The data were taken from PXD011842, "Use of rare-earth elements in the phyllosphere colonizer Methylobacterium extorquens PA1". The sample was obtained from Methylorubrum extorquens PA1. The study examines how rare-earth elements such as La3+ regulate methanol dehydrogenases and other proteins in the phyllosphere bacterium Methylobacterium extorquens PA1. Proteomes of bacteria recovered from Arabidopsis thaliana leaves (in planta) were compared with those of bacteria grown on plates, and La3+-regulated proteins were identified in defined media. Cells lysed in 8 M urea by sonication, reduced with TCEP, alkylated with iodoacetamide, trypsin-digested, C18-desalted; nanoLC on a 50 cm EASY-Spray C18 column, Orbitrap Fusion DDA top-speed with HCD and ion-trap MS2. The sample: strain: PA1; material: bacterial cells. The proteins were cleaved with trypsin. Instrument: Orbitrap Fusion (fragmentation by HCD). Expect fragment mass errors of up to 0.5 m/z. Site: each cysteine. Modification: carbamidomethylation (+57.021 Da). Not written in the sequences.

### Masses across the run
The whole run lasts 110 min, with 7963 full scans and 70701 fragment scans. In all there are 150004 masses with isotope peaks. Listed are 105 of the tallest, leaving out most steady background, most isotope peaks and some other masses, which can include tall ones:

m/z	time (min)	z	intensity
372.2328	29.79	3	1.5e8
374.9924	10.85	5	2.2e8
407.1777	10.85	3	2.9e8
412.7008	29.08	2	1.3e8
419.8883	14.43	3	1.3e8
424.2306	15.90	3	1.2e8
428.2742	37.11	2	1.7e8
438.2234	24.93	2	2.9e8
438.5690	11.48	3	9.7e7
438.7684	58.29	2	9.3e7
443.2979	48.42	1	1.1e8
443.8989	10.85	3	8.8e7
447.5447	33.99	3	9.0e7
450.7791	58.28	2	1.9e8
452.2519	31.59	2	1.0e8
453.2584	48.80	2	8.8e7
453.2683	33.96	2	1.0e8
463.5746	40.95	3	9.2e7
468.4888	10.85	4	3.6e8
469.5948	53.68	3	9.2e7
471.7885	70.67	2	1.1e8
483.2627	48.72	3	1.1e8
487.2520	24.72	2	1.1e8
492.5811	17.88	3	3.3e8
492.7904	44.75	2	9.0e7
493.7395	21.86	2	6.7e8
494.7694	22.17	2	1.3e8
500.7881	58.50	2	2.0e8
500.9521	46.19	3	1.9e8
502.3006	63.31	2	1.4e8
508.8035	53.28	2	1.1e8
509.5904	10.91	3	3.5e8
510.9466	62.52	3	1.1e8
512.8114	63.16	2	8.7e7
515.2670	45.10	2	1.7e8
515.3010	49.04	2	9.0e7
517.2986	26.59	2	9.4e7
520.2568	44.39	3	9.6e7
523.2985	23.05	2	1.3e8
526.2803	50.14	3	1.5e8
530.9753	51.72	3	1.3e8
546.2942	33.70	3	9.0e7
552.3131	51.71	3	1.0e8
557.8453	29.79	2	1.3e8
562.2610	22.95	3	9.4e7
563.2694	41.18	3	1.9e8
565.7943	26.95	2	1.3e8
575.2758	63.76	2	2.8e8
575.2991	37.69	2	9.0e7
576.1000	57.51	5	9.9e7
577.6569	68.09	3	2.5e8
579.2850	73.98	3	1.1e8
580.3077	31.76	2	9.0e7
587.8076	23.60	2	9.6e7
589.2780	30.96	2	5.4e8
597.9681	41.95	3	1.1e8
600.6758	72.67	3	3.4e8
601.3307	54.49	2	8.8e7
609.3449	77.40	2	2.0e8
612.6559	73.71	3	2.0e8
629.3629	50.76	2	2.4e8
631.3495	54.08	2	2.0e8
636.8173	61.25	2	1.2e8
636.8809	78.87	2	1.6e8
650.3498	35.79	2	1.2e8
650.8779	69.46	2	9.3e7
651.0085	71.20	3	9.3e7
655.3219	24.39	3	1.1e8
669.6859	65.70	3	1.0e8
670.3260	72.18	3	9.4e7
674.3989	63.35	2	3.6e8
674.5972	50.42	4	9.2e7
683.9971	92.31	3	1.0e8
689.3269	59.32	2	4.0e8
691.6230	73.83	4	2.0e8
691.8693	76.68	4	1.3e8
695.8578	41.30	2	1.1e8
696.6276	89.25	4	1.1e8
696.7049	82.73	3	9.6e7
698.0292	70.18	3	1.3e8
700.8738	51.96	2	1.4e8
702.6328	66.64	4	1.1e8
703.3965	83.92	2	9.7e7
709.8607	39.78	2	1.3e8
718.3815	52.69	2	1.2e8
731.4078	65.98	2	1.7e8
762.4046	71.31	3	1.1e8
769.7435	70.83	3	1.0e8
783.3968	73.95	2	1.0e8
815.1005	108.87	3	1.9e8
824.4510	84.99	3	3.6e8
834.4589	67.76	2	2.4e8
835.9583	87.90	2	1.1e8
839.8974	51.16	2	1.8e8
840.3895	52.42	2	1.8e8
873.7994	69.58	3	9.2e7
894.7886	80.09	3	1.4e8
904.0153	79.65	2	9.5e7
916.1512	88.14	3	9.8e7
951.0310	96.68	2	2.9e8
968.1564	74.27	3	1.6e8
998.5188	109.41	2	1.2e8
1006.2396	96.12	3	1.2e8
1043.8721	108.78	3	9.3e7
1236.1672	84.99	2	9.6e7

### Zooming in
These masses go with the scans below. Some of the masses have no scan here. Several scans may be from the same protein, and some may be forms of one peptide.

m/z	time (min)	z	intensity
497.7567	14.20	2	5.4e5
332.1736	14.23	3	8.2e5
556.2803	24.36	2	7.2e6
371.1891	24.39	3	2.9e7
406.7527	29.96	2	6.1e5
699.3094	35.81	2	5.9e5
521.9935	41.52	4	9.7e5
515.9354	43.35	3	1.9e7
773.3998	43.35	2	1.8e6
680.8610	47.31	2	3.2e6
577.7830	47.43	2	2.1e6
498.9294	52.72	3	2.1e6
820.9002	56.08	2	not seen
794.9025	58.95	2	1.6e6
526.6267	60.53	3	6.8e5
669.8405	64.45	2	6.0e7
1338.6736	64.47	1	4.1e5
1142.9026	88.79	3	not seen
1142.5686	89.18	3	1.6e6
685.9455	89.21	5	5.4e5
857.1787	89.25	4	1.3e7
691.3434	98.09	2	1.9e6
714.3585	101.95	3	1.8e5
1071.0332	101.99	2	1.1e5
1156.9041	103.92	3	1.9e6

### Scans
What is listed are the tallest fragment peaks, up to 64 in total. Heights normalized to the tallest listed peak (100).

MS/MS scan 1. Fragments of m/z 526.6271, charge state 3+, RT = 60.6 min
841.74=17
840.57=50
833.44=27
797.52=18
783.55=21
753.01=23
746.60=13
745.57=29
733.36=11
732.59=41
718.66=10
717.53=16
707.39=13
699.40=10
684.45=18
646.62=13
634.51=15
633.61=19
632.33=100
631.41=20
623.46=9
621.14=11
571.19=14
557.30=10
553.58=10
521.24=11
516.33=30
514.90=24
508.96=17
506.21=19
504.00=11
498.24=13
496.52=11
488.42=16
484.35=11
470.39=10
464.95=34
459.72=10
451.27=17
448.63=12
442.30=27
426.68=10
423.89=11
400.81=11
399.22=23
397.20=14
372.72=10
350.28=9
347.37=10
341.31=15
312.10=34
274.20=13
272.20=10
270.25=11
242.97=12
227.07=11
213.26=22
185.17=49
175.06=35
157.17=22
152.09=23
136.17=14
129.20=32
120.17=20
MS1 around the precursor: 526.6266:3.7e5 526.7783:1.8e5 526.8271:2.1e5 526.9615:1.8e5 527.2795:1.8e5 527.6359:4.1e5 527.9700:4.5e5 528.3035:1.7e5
Fragment annotation:
632.33,b6
732.59,y6
175.06,y1
129.20,a1
516.33,y4
745.57,b7
833.44,y7
157.17,y1-H2O
631.41,y5
120.17,Imm-F
488.42,b4
341.31,b3
274.20,y2
746.60,b7 M+1
423.89,b8^2
557.30,b5-H2O
470.39,b4-H2O
Peptide candidates:
#1 RAIFSGLTTDELVR, 99%

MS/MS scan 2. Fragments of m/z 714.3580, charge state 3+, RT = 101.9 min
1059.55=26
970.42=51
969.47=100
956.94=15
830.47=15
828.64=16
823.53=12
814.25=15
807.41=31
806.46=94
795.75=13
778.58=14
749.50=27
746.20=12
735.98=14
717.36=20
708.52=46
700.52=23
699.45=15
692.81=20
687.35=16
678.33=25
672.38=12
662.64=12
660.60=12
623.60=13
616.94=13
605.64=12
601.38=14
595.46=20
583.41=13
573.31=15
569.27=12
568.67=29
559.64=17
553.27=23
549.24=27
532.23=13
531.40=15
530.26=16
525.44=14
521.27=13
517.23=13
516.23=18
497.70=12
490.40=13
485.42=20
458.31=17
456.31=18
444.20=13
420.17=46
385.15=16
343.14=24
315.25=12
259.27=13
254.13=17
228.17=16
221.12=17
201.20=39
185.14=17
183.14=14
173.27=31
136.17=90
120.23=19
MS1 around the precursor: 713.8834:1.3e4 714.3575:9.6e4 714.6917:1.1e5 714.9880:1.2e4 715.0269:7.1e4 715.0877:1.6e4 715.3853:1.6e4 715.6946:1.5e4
Fragment annotation:
969.47,y8
806.46,y7
136.17,Imm-Y
970.42,y8 M+1
708.52,prec-H2O^3
420.17,y3
201.20,b2
807.41,y7 M+1
173.27,a2
749.50,y6
549.24,y4
1059.55,b10
678.33,y5
553.27,b6-NH3
485.42,y8^2
717.36,b7
120.23,Imm-F
254.13,b3-H2O
530.26,b10^2
385.15,b4
699.45,b7-H2O
830.47,b8
183.14,b2-H2O
Peptide candidates:
#1 VTALNAFINDIYGAEECIK, 99%

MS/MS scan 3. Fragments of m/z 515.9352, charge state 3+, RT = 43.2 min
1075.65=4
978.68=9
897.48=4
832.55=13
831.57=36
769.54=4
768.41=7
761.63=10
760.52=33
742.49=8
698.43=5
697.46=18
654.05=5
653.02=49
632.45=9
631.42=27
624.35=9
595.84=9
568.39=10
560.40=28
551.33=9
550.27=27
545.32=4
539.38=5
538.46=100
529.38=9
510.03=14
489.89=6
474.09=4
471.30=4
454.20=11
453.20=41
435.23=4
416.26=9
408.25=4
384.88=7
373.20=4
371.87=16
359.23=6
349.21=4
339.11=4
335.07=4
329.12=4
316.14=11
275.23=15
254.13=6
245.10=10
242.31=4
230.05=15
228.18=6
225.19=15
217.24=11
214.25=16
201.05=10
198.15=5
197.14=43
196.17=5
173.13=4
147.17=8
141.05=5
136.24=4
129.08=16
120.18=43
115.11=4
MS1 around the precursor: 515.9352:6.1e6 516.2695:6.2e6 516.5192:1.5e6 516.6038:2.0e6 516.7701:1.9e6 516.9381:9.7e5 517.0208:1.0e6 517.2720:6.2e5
Fragment annotation:
538.46,y10^2
653.02,y13^2
120.18,Imm-F
453.20,b5-H2O
831.57,y8
760.52,y7
560.40,y5
631.42,y6
550.27,b6-H2O
214.25,a2
371.87,y7-H2O^2
275.23,y2
225.19,b2-NH3
510.03,prec-H2O^3
832.55,y8 M+1
454.20,b5-H2O M+1
568.39,b6
761.63,y7 M+1
624.35,y12^2
529.38,y10-H2O^2
632.45,y6 M+1
978.68,y9
595.84,y11^2
416.26,y8^2
742.49,y7-H2O
147.17,y1
768.41,b8-H2O
384.88,b8-H2O^2
489.89,y9^2
349.21,b7-H2O^2
1075.65,y10
471.30,b5
897.48,b9-H2O
769.54,b8-H2O M+1
242.31,b2
Peptide candidates:
#1 QLGGDPFAEAGEVKK, 99%

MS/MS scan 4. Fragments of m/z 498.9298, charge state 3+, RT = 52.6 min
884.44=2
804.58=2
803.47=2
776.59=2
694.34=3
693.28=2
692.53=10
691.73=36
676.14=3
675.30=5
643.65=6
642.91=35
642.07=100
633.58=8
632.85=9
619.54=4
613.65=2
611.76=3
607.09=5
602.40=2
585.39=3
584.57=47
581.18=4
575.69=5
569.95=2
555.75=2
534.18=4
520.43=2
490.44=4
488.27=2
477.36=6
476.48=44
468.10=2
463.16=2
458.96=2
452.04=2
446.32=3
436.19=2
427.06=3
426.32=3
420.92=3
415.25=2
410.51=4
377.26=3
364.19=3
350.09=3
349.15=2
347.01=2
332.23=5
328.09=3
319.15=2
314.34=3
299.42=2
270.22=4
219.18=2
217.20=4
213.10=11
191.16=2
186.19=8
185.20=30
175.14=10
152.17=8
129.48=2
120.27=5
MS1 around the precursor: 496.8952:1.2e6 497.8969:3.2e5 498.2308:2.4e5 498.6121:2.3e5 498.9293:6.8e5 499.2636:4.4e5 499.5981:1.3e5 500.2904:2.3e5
Fragment annotation:
642.07,y10^2
584.57,y9^2
476.48,y7^2
691.73,y11^2
185.20,a2
213.10,b2
175.14,y1
632.85,y10-H2O^2
675.30,b6
426.32,y3-H2O
328.09,b3
Peptide candidates:
#1 LVDTDMQTFIRR, 99%

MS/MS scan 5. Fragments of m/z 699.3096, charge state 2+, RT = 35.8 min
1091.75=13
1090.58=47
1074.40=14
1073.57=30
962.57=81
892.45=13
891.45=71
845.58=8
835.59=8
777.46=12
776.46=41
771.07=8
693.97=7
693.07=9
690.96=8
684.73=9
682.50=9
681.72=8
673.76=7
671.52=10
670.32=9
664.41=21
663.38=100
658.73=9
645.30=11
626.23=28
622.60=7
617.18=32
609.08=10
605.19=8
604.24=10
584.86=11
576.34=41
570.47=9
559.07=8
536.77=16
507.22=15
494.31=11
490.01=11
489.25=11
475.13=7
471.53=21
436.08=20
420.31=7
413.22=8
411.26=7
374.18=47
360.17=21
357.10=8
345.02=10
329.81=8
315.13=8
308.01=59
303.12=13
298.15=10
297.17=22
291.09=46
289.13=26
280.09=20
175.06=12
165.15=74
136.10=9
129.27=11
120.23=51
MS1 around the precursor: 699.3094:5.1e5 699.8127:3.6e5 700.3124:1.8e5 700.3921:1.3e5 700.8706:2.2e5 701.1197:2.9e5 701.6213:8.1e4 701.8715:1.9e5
Fragment annotation:
663.38,y7
962.57,y10
891.45,y9
308.01,b2
374.18,y4
1090.58,y11
576.34,y6
776.46,y8
1073.57,y11-NH3
664.41,y7 M+1
436.08,b3
280.09,a2
507.22,b4
1074.40,y11-NH3 M+1
1091.75,y11 M+1
892.45,y9 M+1
303.12,y3
175.06,y1
777.46,y8 M+1
489.25,y5 or b4-H2O
645.30,y7-H2O
604.24,b5-H2O
357.10,y4-NH3
Peptide candidates:
#1 FCQADLSSDAGAR, 99%

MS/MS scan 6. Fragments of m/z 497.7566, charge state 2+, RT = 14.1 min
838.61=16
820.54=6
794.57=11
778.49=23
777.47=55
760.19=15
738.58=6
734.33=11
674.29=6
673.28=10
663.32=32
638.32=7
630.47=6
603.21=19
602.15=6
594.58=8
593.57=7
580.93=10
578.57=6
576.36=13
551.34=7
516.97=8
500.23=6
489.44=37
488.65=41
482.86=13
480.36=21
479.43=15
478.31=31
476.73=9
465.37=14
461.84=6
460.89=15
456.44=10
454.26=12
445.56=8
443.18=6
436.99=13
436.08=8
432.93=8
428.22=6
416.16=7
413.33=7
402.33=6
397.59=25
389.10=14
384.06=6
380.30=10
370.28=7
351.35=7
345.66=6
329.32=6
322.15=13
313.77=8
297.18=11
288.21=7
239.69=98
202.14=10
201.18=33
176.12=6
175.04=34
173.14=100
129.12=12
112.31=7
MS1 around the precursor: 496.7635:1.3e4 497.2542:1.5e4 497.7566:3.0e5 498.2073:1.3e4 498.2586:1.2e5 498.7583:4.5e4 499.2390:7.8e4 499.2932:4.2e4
Fragment annotation:
173.14,a2
488.65,prec-H2O^2
175.04,y1
201.18,b2
478.31,y3
322.15,y2
576.36,y4-NH3
454.26,y7^2
794.57,y6
297.18,b3-H2O or y4^2
673.28,b6
500.23,b5-NH3
402.33,b4
820.54,b7
674.29,b6 M+1
384.06,b4-H2O
Peptide candidates:
#1 SLNSDRFR, 98%

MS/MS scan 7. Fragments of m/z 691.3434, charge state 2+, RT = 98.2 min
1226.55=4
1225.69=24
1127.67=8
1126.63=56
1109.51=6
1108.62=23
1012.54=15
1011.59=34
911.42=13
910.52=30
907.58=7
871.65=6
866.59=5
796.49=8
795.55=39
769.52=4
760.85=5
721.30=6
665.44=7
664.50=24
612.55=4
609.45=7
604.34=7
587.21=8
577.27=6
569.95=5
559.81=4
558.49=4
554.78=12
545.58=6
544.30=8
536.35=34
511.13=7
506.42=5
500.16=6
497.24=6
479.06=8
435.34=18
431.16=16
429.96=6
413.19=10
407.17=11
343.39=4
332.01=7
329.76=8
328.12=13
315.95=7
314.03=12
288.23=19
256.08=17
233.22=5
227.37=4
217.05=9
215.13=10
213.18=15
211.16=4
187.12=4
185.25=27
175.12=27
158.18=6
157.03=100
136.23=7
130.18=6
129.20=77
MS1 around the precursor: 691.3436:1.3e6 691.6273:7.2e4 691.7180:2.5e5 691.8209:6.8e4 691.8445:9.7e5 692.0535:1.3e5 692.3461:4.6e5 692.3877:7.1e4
Fragment annotation:
157.03,b1
129.20,a1
1126.63,y9
795.55,y6
536.35,y4
1011.59,y8
910.52,y7
175.12,y1
664.50,y5
1225.69,y10
1108.62,y9-H2O
288.23,y2
435.34,y3
1012.54,y8 M+1
911.42,y7 M+1
554.78,y9-H2O^2
1127.67,y9 M+1
796.49,y6 M+1
587.21,b5
665.44,y5 M+1
506.42,y8^2
343.39,a3
1226.55,y10 M+1
Peptide candidates:
#1 (+43.01)-LVDTDMQTFIR, 80%

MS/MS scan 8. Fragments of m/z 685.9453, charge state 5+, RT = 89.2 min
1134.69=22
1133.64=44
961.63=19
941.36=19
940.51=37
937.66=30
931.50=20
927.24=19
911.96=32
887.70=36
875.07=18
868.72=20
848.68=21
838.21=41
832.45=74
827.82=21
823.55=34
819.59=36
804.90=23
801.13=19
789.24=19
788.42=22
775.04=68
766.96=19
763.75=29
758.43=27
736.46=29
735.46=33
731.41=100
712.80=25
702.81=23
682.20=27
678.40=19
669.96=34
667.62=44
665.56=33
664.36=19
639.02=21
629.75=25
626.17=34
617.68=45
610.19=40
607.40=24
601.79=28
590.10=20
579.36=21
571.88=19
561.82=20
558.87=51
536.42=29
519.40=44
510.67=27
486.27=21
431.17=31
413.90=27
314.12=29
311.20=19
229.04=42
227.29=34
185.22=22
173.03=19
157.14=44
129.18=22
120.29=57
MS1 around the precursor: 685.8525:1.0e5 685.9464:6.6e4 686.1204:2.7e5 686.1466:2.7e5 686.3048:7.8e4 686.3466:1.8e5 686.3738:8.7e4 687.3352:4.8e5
Fragment annotation:
731.41,y15^2
832.45,y17^2
120.29,Imm-F
1133.64,y11
667.62,y13^2
157.14,a2
735.46,y7
911.96,y19^2
314.12,b3
536.42,y4
607.40,y5
1134.69,y11 M+1
185.22,b2
848.68,y8
579.36,y18^3
678.40,y6
961.63,y9
Peptide candidates:
#1 ALEVAEEKEAMAQFGSADSGASLGDILGAAFNKK, 90%

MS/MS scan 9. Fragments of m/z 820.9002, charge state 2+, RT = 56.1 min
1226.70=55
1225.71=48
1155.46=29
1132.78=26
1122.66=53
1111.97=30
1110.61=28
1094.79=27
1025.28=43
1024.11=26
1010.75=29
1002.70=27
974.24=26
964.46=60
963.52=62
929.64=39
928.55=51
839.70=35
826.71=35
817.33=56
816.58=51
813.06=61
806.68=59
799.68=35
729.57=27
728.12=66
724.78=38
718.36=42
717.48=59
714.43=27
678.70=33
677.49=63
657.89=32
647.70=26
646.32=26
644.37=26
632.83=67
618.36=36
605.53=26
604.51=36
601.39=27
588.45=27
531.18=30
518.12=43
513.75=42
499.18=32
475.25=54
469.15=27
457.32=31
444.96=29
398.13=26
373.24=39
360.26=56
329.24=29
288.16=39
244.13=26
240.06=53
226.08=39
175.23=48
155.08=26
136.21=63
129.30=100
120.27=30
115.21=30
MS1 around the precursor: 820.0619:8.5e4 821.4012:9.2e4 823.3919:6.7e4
Fragment annotation:
677.49,y11^2
963.52,y8
717.48,y6
360.26,y3
475.25,y4
816.58,y7
175.23,y1
1225.71,y10
288.16,b3
604.51,y5
120.27,Imm-F
1110.61,y9
Peptide candidates:
#1 TGEKDFFVLEDNAR, 99%

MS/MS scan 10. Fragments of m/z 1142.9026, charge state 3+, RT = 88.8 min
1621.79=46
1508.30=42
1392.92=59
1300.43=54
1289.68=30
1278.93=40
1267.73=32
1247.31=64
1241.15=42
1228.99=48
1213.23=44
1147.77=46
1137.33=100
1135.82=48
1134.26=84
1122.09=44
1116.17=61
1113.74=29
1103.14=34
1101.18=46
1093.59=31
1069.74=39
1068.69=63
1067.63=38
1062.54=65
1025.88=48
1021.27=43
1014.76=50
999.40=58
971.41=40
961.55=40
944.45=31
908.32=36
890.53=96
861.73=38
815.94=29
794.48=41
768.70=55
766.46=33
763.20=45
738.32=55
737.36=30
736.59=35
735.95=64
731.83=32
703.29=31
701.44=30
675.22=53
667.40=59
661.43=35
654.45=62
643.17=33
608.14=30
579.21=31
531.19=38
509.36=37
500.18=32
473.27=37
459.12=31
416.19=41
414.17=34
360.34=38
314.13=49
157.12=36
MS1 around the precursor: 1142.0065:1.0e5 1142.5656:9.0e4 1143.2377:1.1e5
Fragment annotation: no assignments
Peptide candidates: no reliable match

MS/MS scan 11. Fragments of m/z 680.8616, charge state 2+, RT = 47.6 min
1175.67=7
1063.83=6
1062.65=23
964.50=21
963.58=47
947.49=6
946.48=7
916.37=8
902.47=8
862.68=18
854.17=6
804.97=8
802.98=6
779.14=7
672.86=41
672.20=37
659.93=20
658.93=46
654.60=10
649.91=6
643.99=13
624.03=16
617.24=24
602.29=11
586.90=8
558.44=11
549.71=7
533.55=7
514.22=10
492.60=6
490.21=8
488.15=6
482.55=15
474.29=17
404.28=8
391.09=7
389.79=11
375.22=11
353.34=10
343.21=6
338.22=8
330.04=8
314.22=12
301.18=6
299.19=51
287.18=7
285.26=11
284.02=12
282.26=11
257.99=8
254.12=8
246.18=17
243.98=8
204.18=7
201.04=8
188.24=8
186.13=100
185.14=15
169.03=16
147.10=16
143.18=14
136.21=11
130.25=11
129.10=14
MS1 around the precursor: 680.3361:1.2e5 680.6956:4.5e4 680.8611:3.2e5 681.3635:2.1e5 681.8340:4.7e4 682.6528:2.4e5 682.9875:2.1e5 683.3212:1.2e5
Fragment annotation:
186.13,b2
299.19,b3
963.58,y8
672.20,prec-H2O^2
1062.65,y9
964.50,y8 M+1
246.18,y2
474.29,y4
147.10,y1
169.03,b2-NH3
482.55,y8^2
129.10,y1-H2O
375.22,y3
282.26,b3-NH3
946.48,y8-NH3
1175.67,y10
1063.83,y9 M+1
Peptide candidates:
#1 GQIVTCEVVEVK, 99%

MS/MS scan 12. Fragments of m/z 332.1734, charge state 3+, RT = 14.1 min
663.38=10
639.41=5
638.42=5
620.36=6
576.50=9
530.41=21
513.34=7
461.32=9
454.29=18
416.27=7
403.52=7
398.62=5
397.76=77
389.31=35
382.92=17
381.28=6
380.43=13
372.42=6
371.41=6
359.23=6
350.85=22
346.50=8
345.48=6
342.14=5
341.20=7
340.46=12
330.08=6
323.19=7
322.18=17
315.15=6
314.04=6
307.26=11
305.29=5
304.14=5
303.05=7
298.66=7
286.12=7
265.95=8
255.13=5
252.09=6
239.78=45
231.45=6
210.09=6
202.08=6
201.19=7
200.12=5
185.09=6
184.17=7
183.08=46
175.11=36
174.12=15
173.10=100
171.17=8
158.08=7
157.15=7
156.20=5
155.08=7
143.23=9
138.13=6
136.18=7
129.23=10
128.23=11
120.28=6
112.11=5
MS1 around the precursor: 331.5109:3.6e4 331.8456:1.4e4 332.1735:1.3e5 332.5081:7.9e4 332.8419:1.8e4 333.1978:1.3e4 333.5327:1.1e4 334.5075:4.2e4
Same neutral mass as scan 6, in a different charge state and at about the same time. Recurring here: scan 6's b2, y1, y2 and y7^2.
Fragment annotation:
173.10,a2
397.76,y6^2
183.08,b2-H2O
239.78,y3^2
175.11,y1
454.29,y7^2
322.18,y2
461.32,y3-NH3
201.19,b2
315.15,b3
Peptide candidates:
#1 SLNSDRFR, 99%

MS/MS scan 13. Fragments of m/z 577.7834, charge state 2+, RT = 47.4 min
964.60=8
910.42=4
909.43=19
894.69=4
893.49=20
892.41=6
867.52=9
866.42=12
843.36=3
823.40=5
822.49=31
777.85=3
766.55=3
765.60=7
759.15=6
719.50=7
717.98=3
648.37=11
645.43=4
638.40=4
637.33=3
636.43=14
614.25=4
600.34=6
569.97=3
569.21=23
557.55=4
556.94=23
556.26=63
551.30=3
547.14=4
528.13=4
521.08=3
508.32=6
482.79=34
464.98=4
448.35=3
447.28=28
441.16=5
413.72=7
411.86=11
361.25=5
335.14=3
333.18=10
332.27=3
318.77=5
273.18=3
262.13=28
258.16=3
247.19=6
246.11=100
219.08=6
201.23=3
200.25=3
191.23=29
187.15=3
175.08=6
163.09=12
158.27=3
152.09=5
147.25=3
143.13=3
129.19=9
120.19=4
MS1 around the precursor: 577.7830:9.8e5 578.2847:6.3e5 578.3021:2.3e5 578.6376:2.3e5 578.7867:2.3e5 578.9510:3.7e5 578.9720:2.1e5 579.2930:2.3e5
Fragment annotation:
246.11,y2
482.79,y9^2
822.49,y7
191.23,b1
447.28,y8^2
262.13,b2
893.49,y8
909.43,b8
636.43,y5
163.09,a1
411.86,y7^2
333.18,b3
964.60,y9
175.08,y1
892.41,b8-NH3
508.32,y4
823.40,y7 M+1
361.25,y3
318.77,y5^2
910.42,b8 M+1
894.69,y8 M+1
120.19,Imm-F
637.33,y5 M+1
Peptide candidates:
#1 (+43.01)-FAAGEKFDAR, 85%

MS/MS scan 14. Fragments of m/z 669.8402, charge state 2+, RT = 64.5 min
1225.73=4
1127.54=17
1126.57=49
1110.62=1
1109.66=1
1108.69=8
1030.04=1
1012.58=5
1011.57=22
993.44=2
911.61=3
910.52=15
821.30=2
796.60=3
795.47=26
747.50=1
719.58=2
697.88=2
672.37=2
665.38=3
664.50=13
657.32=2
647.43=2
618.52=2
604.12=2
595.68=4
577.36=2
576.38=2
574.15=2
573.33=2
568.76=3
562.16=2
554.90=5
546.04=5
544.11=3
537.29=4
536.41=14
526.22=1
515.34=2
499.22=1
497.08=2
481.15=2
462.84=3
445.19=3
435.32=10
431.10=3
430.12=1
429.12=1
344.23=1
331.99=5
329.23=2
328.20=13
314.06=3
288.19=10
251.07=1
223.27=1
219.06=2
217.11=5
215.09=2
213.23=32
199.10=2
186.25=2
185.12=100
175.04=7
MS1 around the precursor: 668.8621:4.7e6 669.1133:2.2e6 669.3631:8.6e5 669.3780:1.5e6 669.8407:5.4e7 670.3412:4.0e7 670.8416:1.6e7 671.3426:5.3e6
Compared with scan 4, this peptide measures about 156.10 Da lighter. Shared peaks include scan 4's b2, b3 and y1.
Fragment annotation:
185.12,a2
1126.57,y9
213.23,b2
795.47,y6
1011.57,y8
1127.54,y9 M+1
910.52,y7
536.41,y4
664.50,y5
328.20,b3
435.32,y3
288.19,y2
1108.69,y9-H2O
175.04,y1
1012.58,y8 M+1
554.90,y9-H2O^2
537.29,y4 M+1
1225.73,y10
911.61,y7 M+1
665.38,y5 M+1
796.60,y6 M+1
1109.66,y9-H2O M+1
Peptide candidates:
#1 LVDTDMQTFIR, 99%

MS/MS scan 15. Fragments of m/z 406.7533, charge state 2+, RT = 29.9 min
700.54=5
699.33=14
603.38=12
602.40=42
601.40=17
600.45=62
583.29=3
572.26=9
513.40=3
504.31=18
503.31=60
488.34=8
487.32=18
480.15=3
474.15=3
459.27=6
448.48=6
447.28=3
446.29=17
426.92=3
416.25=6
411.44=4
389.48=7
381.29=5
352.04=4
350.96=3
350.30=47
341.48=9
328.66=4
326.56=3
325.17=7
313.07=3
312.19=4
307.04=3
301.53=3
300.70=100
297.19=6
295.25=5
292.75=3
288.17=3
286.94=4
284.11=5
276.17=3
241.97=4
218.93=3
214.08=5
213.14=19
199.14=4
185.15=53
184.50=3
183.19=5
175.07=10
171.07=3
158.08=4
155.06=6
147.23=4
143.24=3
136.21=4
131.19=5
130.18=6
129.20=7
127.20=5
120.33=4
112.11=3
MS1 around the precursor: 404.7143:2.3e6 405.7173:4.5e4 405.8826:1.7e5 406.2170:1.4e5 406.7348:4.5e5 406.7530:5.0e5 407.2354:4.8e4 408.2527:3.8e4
Fragment annotation:
300.70,y6^2
600.45,y6
503.31,y5
185.15,a2
350.30,y7^2
213.14,b2
504.31,y5 M+1
601.40,y6 M+1
446.29,y4
699.33,y7
175.07,y1
341.48,y7-H2O^2
158.08,y1-NH3
276.17,y2
583.29,y6-NH3
447.28,y4 M+1
Peptide candidates:
#1 IVPGGLTR, 99%

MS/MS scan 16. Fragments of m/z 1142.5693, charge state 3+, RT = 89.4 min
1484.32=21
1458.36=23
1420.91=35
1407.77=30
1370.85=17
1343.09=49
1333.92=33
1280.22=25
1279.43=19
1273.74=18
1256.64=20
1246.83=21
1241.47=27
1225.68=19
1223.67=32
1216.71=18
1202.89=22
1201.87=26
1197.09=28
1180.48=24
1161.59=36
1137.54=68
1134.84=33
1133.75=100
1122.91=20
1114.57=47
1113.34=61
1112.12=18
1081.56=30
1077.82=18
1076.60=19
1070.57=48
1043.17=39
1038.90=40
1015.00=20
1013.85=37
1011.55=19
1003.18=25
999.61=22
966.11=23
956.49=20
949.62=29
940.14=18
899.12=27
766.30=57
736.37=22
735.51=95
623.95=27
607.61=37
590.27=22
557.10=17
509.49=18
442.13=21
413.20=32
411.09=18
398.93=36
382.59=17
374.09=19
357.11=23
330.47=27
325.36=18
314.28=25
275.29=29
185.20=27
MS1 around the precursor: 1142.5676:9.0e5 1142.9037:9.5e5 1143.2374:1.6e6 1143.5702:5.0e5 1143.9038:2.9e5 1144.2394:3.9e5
Same neutral mass as scan 8, in a different charge state and at about the same time. The peaks in common include scan 8's b2, b3, y5, y7 and y11.
Fragment annotation:
1133.75,y11
735.51,y7
1113.34,y23^2
1343.09,y27^2
1070.57,b10
607.61,y5
1013.85,y21^2
1333.92,y13
1134.84,y11 M+1
413.20,b4
1081.56,y32^3 or b22-H2O^2
275.29,y2
623.95,y12^2
185.20,b2
314.28,b3
736.37,y7 M+1
999.61,b9
1246.83,y12
1011.55,b20^2
1076.60,y10
Peptide candidates:
#1 ALEVAEEKEAMAQFGSADSGASLGDILGAAFNKK, 99%

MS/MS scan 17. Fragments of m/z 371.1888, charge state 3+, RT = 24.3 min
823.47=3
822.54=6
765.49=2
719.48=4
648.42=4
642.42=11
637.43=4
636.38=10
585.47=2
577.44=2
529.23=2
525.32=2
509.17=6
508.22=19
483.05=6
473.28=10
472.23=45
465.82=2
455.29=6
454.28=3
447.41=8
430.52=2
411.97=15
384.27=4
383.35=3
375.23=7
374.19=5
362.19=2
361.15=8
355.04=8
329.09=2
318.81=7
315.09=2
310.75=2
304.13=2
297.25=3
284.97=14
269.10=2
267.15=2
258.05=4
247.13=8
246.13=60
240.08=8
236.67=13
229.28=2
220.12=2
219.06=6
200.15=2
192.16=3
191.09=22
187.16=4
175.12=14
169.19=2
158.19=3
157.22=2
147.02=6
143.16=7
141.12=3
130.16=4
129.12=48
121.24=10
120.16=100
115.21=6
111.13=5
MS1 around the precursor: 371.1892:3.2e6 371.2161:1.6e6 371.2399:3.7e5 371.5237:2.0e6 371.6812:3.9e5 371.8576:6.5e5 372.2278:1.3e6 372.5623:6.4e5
Against scan 13, this peptide measures about 43.01 Da lighter. Shared peaks include that scan's y2, y3, y4, y5, y5^2, y7, y7^2 and y8^2. Shifted by that mass: scan 13's b2 to 219.06.
Fragment annotation:
120.16,Imm-F
246.13,y2
191.09,a2
508.22,y4
411.97,y7^2
175.12,y1
636.38,y5
447.41,y8^2
361.15,y3
318.81,y5^2
822.54,y7
509.17,y4 M+1
219.06,b2
637.43,y5 M+1
823.47,y7 M+1
383.35,y6^2
765.49,y6
362.19,y3 M+1
Peptide candidates:
#1 FAAGEKFDAR, 99%

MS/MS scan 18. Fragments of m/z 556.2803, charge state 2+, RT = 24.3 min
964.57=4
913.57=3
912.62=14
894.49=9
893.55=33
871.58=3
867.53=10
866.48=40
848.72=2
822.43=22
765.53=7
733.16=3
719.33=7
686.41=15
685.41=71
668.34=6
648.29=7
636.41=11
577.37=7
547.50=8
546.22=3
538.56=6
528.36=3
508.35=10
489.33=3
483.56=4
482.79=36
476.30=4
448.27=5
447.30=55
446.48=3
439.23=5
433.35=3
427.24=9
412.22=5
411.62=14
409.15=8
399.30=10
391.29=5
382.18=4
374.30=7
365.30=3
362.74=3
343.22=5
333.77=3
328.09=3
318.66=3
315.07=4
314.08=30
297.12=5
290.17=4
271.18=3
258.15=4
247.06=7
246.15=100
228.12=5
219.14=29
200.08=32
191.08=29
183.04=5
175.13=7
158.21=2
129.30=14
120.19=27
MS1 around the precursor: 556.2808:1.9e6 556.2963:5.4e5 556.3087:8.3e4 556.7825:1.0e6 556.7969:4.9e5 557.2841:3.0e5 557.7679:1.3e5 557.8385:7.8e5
The same neutral mass as scan 17, in a different charge state and at about the same time. Recurring here: scan 17's y1, y2, y4, y5, y6, y7, y7^2 and y8^2.
Fragment annotation:
246.15,y2
447.30,y8^2
866.48,b8
482.79,y9^2
893.55,y8
191.08,a2
219.14,b2
822.43,y7
411.62,y7^2
636.41,y5
508.35,y4
867.53,b8 M+1
894.49,y8 M+1
547.50,prec-H2O^2
765.53,y6
175.13,y1
343.22,y3-H2O
228.12,y2-H2O
476.30,b5
964.57,y9
290.17,b3
158.21,y1-NH3
Peptide candidates:
#1 FAAGEKFDAR, 99%

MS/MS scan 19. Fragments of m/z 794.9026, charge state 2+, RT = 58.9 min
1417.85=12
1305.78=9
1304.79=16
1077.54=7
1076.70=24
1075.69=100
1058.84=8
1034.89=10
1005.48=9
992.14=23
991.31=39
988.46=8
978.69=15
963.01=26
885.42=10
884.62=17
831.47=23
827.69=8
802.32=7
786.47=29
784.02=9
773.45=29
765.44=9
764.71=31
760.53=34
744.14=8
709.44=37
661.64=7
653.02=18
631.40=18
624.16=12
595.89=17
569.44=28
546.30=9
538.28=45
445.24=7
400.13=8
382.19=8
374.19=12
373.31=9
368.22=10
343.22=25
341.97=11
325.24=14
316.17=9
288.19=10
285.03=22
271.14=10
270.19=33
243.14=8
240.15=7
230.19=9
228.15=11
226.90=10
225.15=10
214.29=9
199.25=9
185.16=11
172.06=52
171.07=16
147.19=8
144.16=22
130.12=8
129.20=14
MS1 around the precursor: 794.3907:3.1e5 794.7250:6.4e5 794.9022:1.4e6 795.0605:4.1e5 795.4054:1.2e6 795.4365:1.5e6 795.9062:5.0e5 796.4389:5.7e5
Compared with scan 3, this peptide measures about 43.01 Da heavier. Recurring here: that scan's y6, y7, y8, y9, y10, y10^2, y11^2 and y13^2. Shifted by that mass: scan 3's b2 to 285.03.
Fragment annotation:
1075.69,y10
172.06,b1
538.28,y10^2
709.44,y14^2
760.53,y7
1076.70,y10 M+1
831.47,y8
285.03,b2
144.16,a1
631.40,y6
653.02,y13^2
595.89,y11^2
1304.79,y13
978.69,y9
129.20,y1-H2O
325.24,b3-NH3
374.19,y3
1417.85,y14
1305.78,y13 M+1
382.19,b4-NH3
147.19,y1
Peptide candidates:
#1 (+43.01)-QLGGDPFAEAGEVKK, 85%

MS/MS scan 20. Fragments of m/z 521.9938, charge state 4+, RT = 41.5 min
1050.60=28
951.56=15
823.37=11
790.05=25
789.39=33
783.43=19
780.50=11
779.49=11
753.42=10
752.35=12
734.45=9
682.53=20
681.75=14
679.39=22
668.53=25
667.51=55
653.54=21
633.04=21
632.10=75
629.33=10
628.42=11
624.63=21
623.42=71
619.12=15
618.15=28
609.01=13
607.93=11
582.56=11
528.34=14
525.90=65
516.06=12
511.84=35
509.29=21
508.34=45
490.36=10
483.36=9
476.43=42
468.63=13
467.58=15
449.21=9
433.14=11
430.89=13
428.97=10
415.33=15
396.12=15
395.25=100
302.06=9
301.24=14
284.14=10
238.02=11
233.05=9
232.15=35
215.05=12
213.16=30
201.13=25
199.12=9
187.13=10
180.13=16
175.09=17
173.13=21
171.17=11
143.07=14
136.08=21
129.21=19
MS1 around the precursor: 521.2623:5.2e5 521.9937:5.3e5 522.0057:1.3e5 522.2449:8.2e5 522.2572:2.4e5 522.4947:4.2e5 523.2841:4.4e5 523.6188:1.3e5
Fragment annotation:
395.25,y3
632.10,b11^2
623.42,y5
525.90,b9^2
667.51,b12^2
508.34,y4
476.43,b8^2
232.15,y2
789.39,b14^2
1050.60,b9
136.08,Imm-Y
175.09,y1
396.12,y3 M+1
951.56,b8
301.24,b3
752.35,y6
823.37,y7
490.36,y4-H2O
284.14,b3-NH3
Peptide candidates:
#1 KGDYRESDVPDAEDLYGR, 99%

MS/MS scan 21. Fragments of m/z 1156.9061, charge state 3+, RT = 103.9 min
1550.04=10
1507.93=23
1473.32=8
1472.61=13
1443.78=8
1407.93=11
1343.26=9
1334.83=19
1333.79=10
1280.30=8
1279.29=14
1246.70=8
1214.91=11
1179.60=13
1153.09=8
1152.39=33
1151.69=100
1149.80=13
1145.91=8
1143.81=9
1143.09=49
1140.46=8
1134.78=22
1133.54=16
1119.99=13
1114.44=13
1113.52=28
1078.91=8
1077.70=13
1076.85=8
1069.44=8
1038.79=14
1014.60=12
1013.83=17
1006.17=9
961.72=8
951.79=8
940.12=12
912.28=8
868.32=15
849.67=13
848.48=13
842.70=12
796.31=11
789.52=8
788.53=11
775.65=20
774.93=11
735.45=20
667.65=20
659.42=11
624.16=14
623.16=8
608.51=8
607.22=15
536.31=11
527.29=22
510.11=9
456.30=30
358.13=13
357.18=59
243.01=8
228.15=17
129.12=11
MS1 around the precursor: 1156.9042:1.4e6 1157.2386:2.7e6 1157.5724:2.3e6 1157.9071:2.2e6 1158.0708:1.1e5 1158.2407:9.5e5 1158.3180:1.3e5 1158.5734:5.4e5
Fragment annotation: no assignments
Peptide candidates: no reliable match

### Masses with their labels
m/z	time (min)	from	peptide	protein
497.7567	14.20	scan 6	SLNSDRFR	dTDP-4-dehydrorhamnose reductase (A0A2N9ALN2)
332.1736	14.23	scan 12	SLNSDRFR	dTDP-4-dehydrorhamnose reductase (A0A2N9ALN2)
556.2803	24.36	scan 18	FAAGEKFDAR	rpsA
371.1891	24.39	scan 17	FAAGEKFDAR	rpsA
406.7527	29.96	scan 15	IVPGGLTR	Circularly permuted type 2 ATP-grasp protein (A0A1S1P613)
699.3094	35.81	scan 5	FCQADLSSDAGAR	Ketoacyl reductase (A0A1S1P528)
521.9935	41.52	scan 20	KGDYRESDVPDAEDLYGR	dTDP-4-dehydrorhamnose reductase (A0A2N9ALN2)
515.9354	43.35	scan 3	QLGGDPFAEAGEVKK	rpsA
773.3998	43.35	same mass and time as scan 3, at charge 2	QLGGDPFAEAGEVKK	rpsA
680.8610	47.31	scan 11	GQIVTCEVVEVK	rpsA
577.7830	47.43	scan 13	(+43.01)-FAAGEKFDAR	rpsA
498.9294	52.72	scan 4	LVDTDMQTFIRR	rpsA
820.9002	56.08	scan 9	TGEKDFFVLEDNAR	Circularly permuted type 2 ATP-grasp protein (A0A1S1P613)
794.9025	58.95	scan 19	(+43.01)-QLGGDPFAEAGEVKK	rpsA
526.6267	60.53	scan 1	RAIFSGLTTDELVR	dTDP-4-dehydrorhamnose reductase (A0A2N9ALN2)
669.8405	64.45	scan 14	LVDTDMQTFIR	rpsA
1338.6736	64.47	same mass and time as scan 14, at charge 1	LVDTDMQTFIR	rpsA
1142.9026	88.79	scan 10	unknown	-
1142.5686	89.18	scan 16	ALEVAEEKEAMAQFGSADSGASLGDILGAAFNKK	rpsA
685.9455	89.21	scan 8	ALEVAEEKEAMAQFGSADSGASLGDILGAAFNKK	rpsA
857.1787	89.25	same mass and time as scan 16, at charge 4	ALEVAEEKEAMAQFGSADSGASLGDILGAAFNKK	rpsA
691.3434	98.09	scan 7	(+43.01)-LVDTDMQTFIR (uncertain)	rpsA, if the peptide is right
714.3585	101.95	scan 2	VTALNAFINDIYGAEECIK	Circularly permuted type 2 ATP-grasp protein (A0A1S1P613)
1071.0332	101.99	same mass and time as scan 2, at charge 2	VTALNAFINDIYGAEECIK	Circularly permuted type 2 ATP-grasp protein (A0A1S1P613)
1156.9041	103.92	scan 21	unknown	-

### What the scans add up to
- Scans 1, 6, 12 and 20: 3 peptides of dTDP-4-dehydrorhamnose reductase (TK0001_1611, A0A2N9ALN2, Methylorubrum extorquens). These scans cover residues 116-133, 179-192 and 245-252 of its 281 residues.
- Scans 2, 9 and 15: 3 peptides of Circularly permuted type 2 ATP-grasp protein (BK022_10335, A0A1S1P613, Methylorubrum extorquens). These scans cover residues 97-115, 155-168 and 446-453 of its 479 residues.
- Scans 3, 4, 8, 11, 13, 14, 16, 17, 18 and 19: 6 peptides of 30S ribosomal protein S1 (rpsA, A0A1S1P200, Methylorubrum extorquens). These scans cover residues 445-471, 479-490, 505-514 and 531-564 of its 570 residues. Scan 7 may belong here too.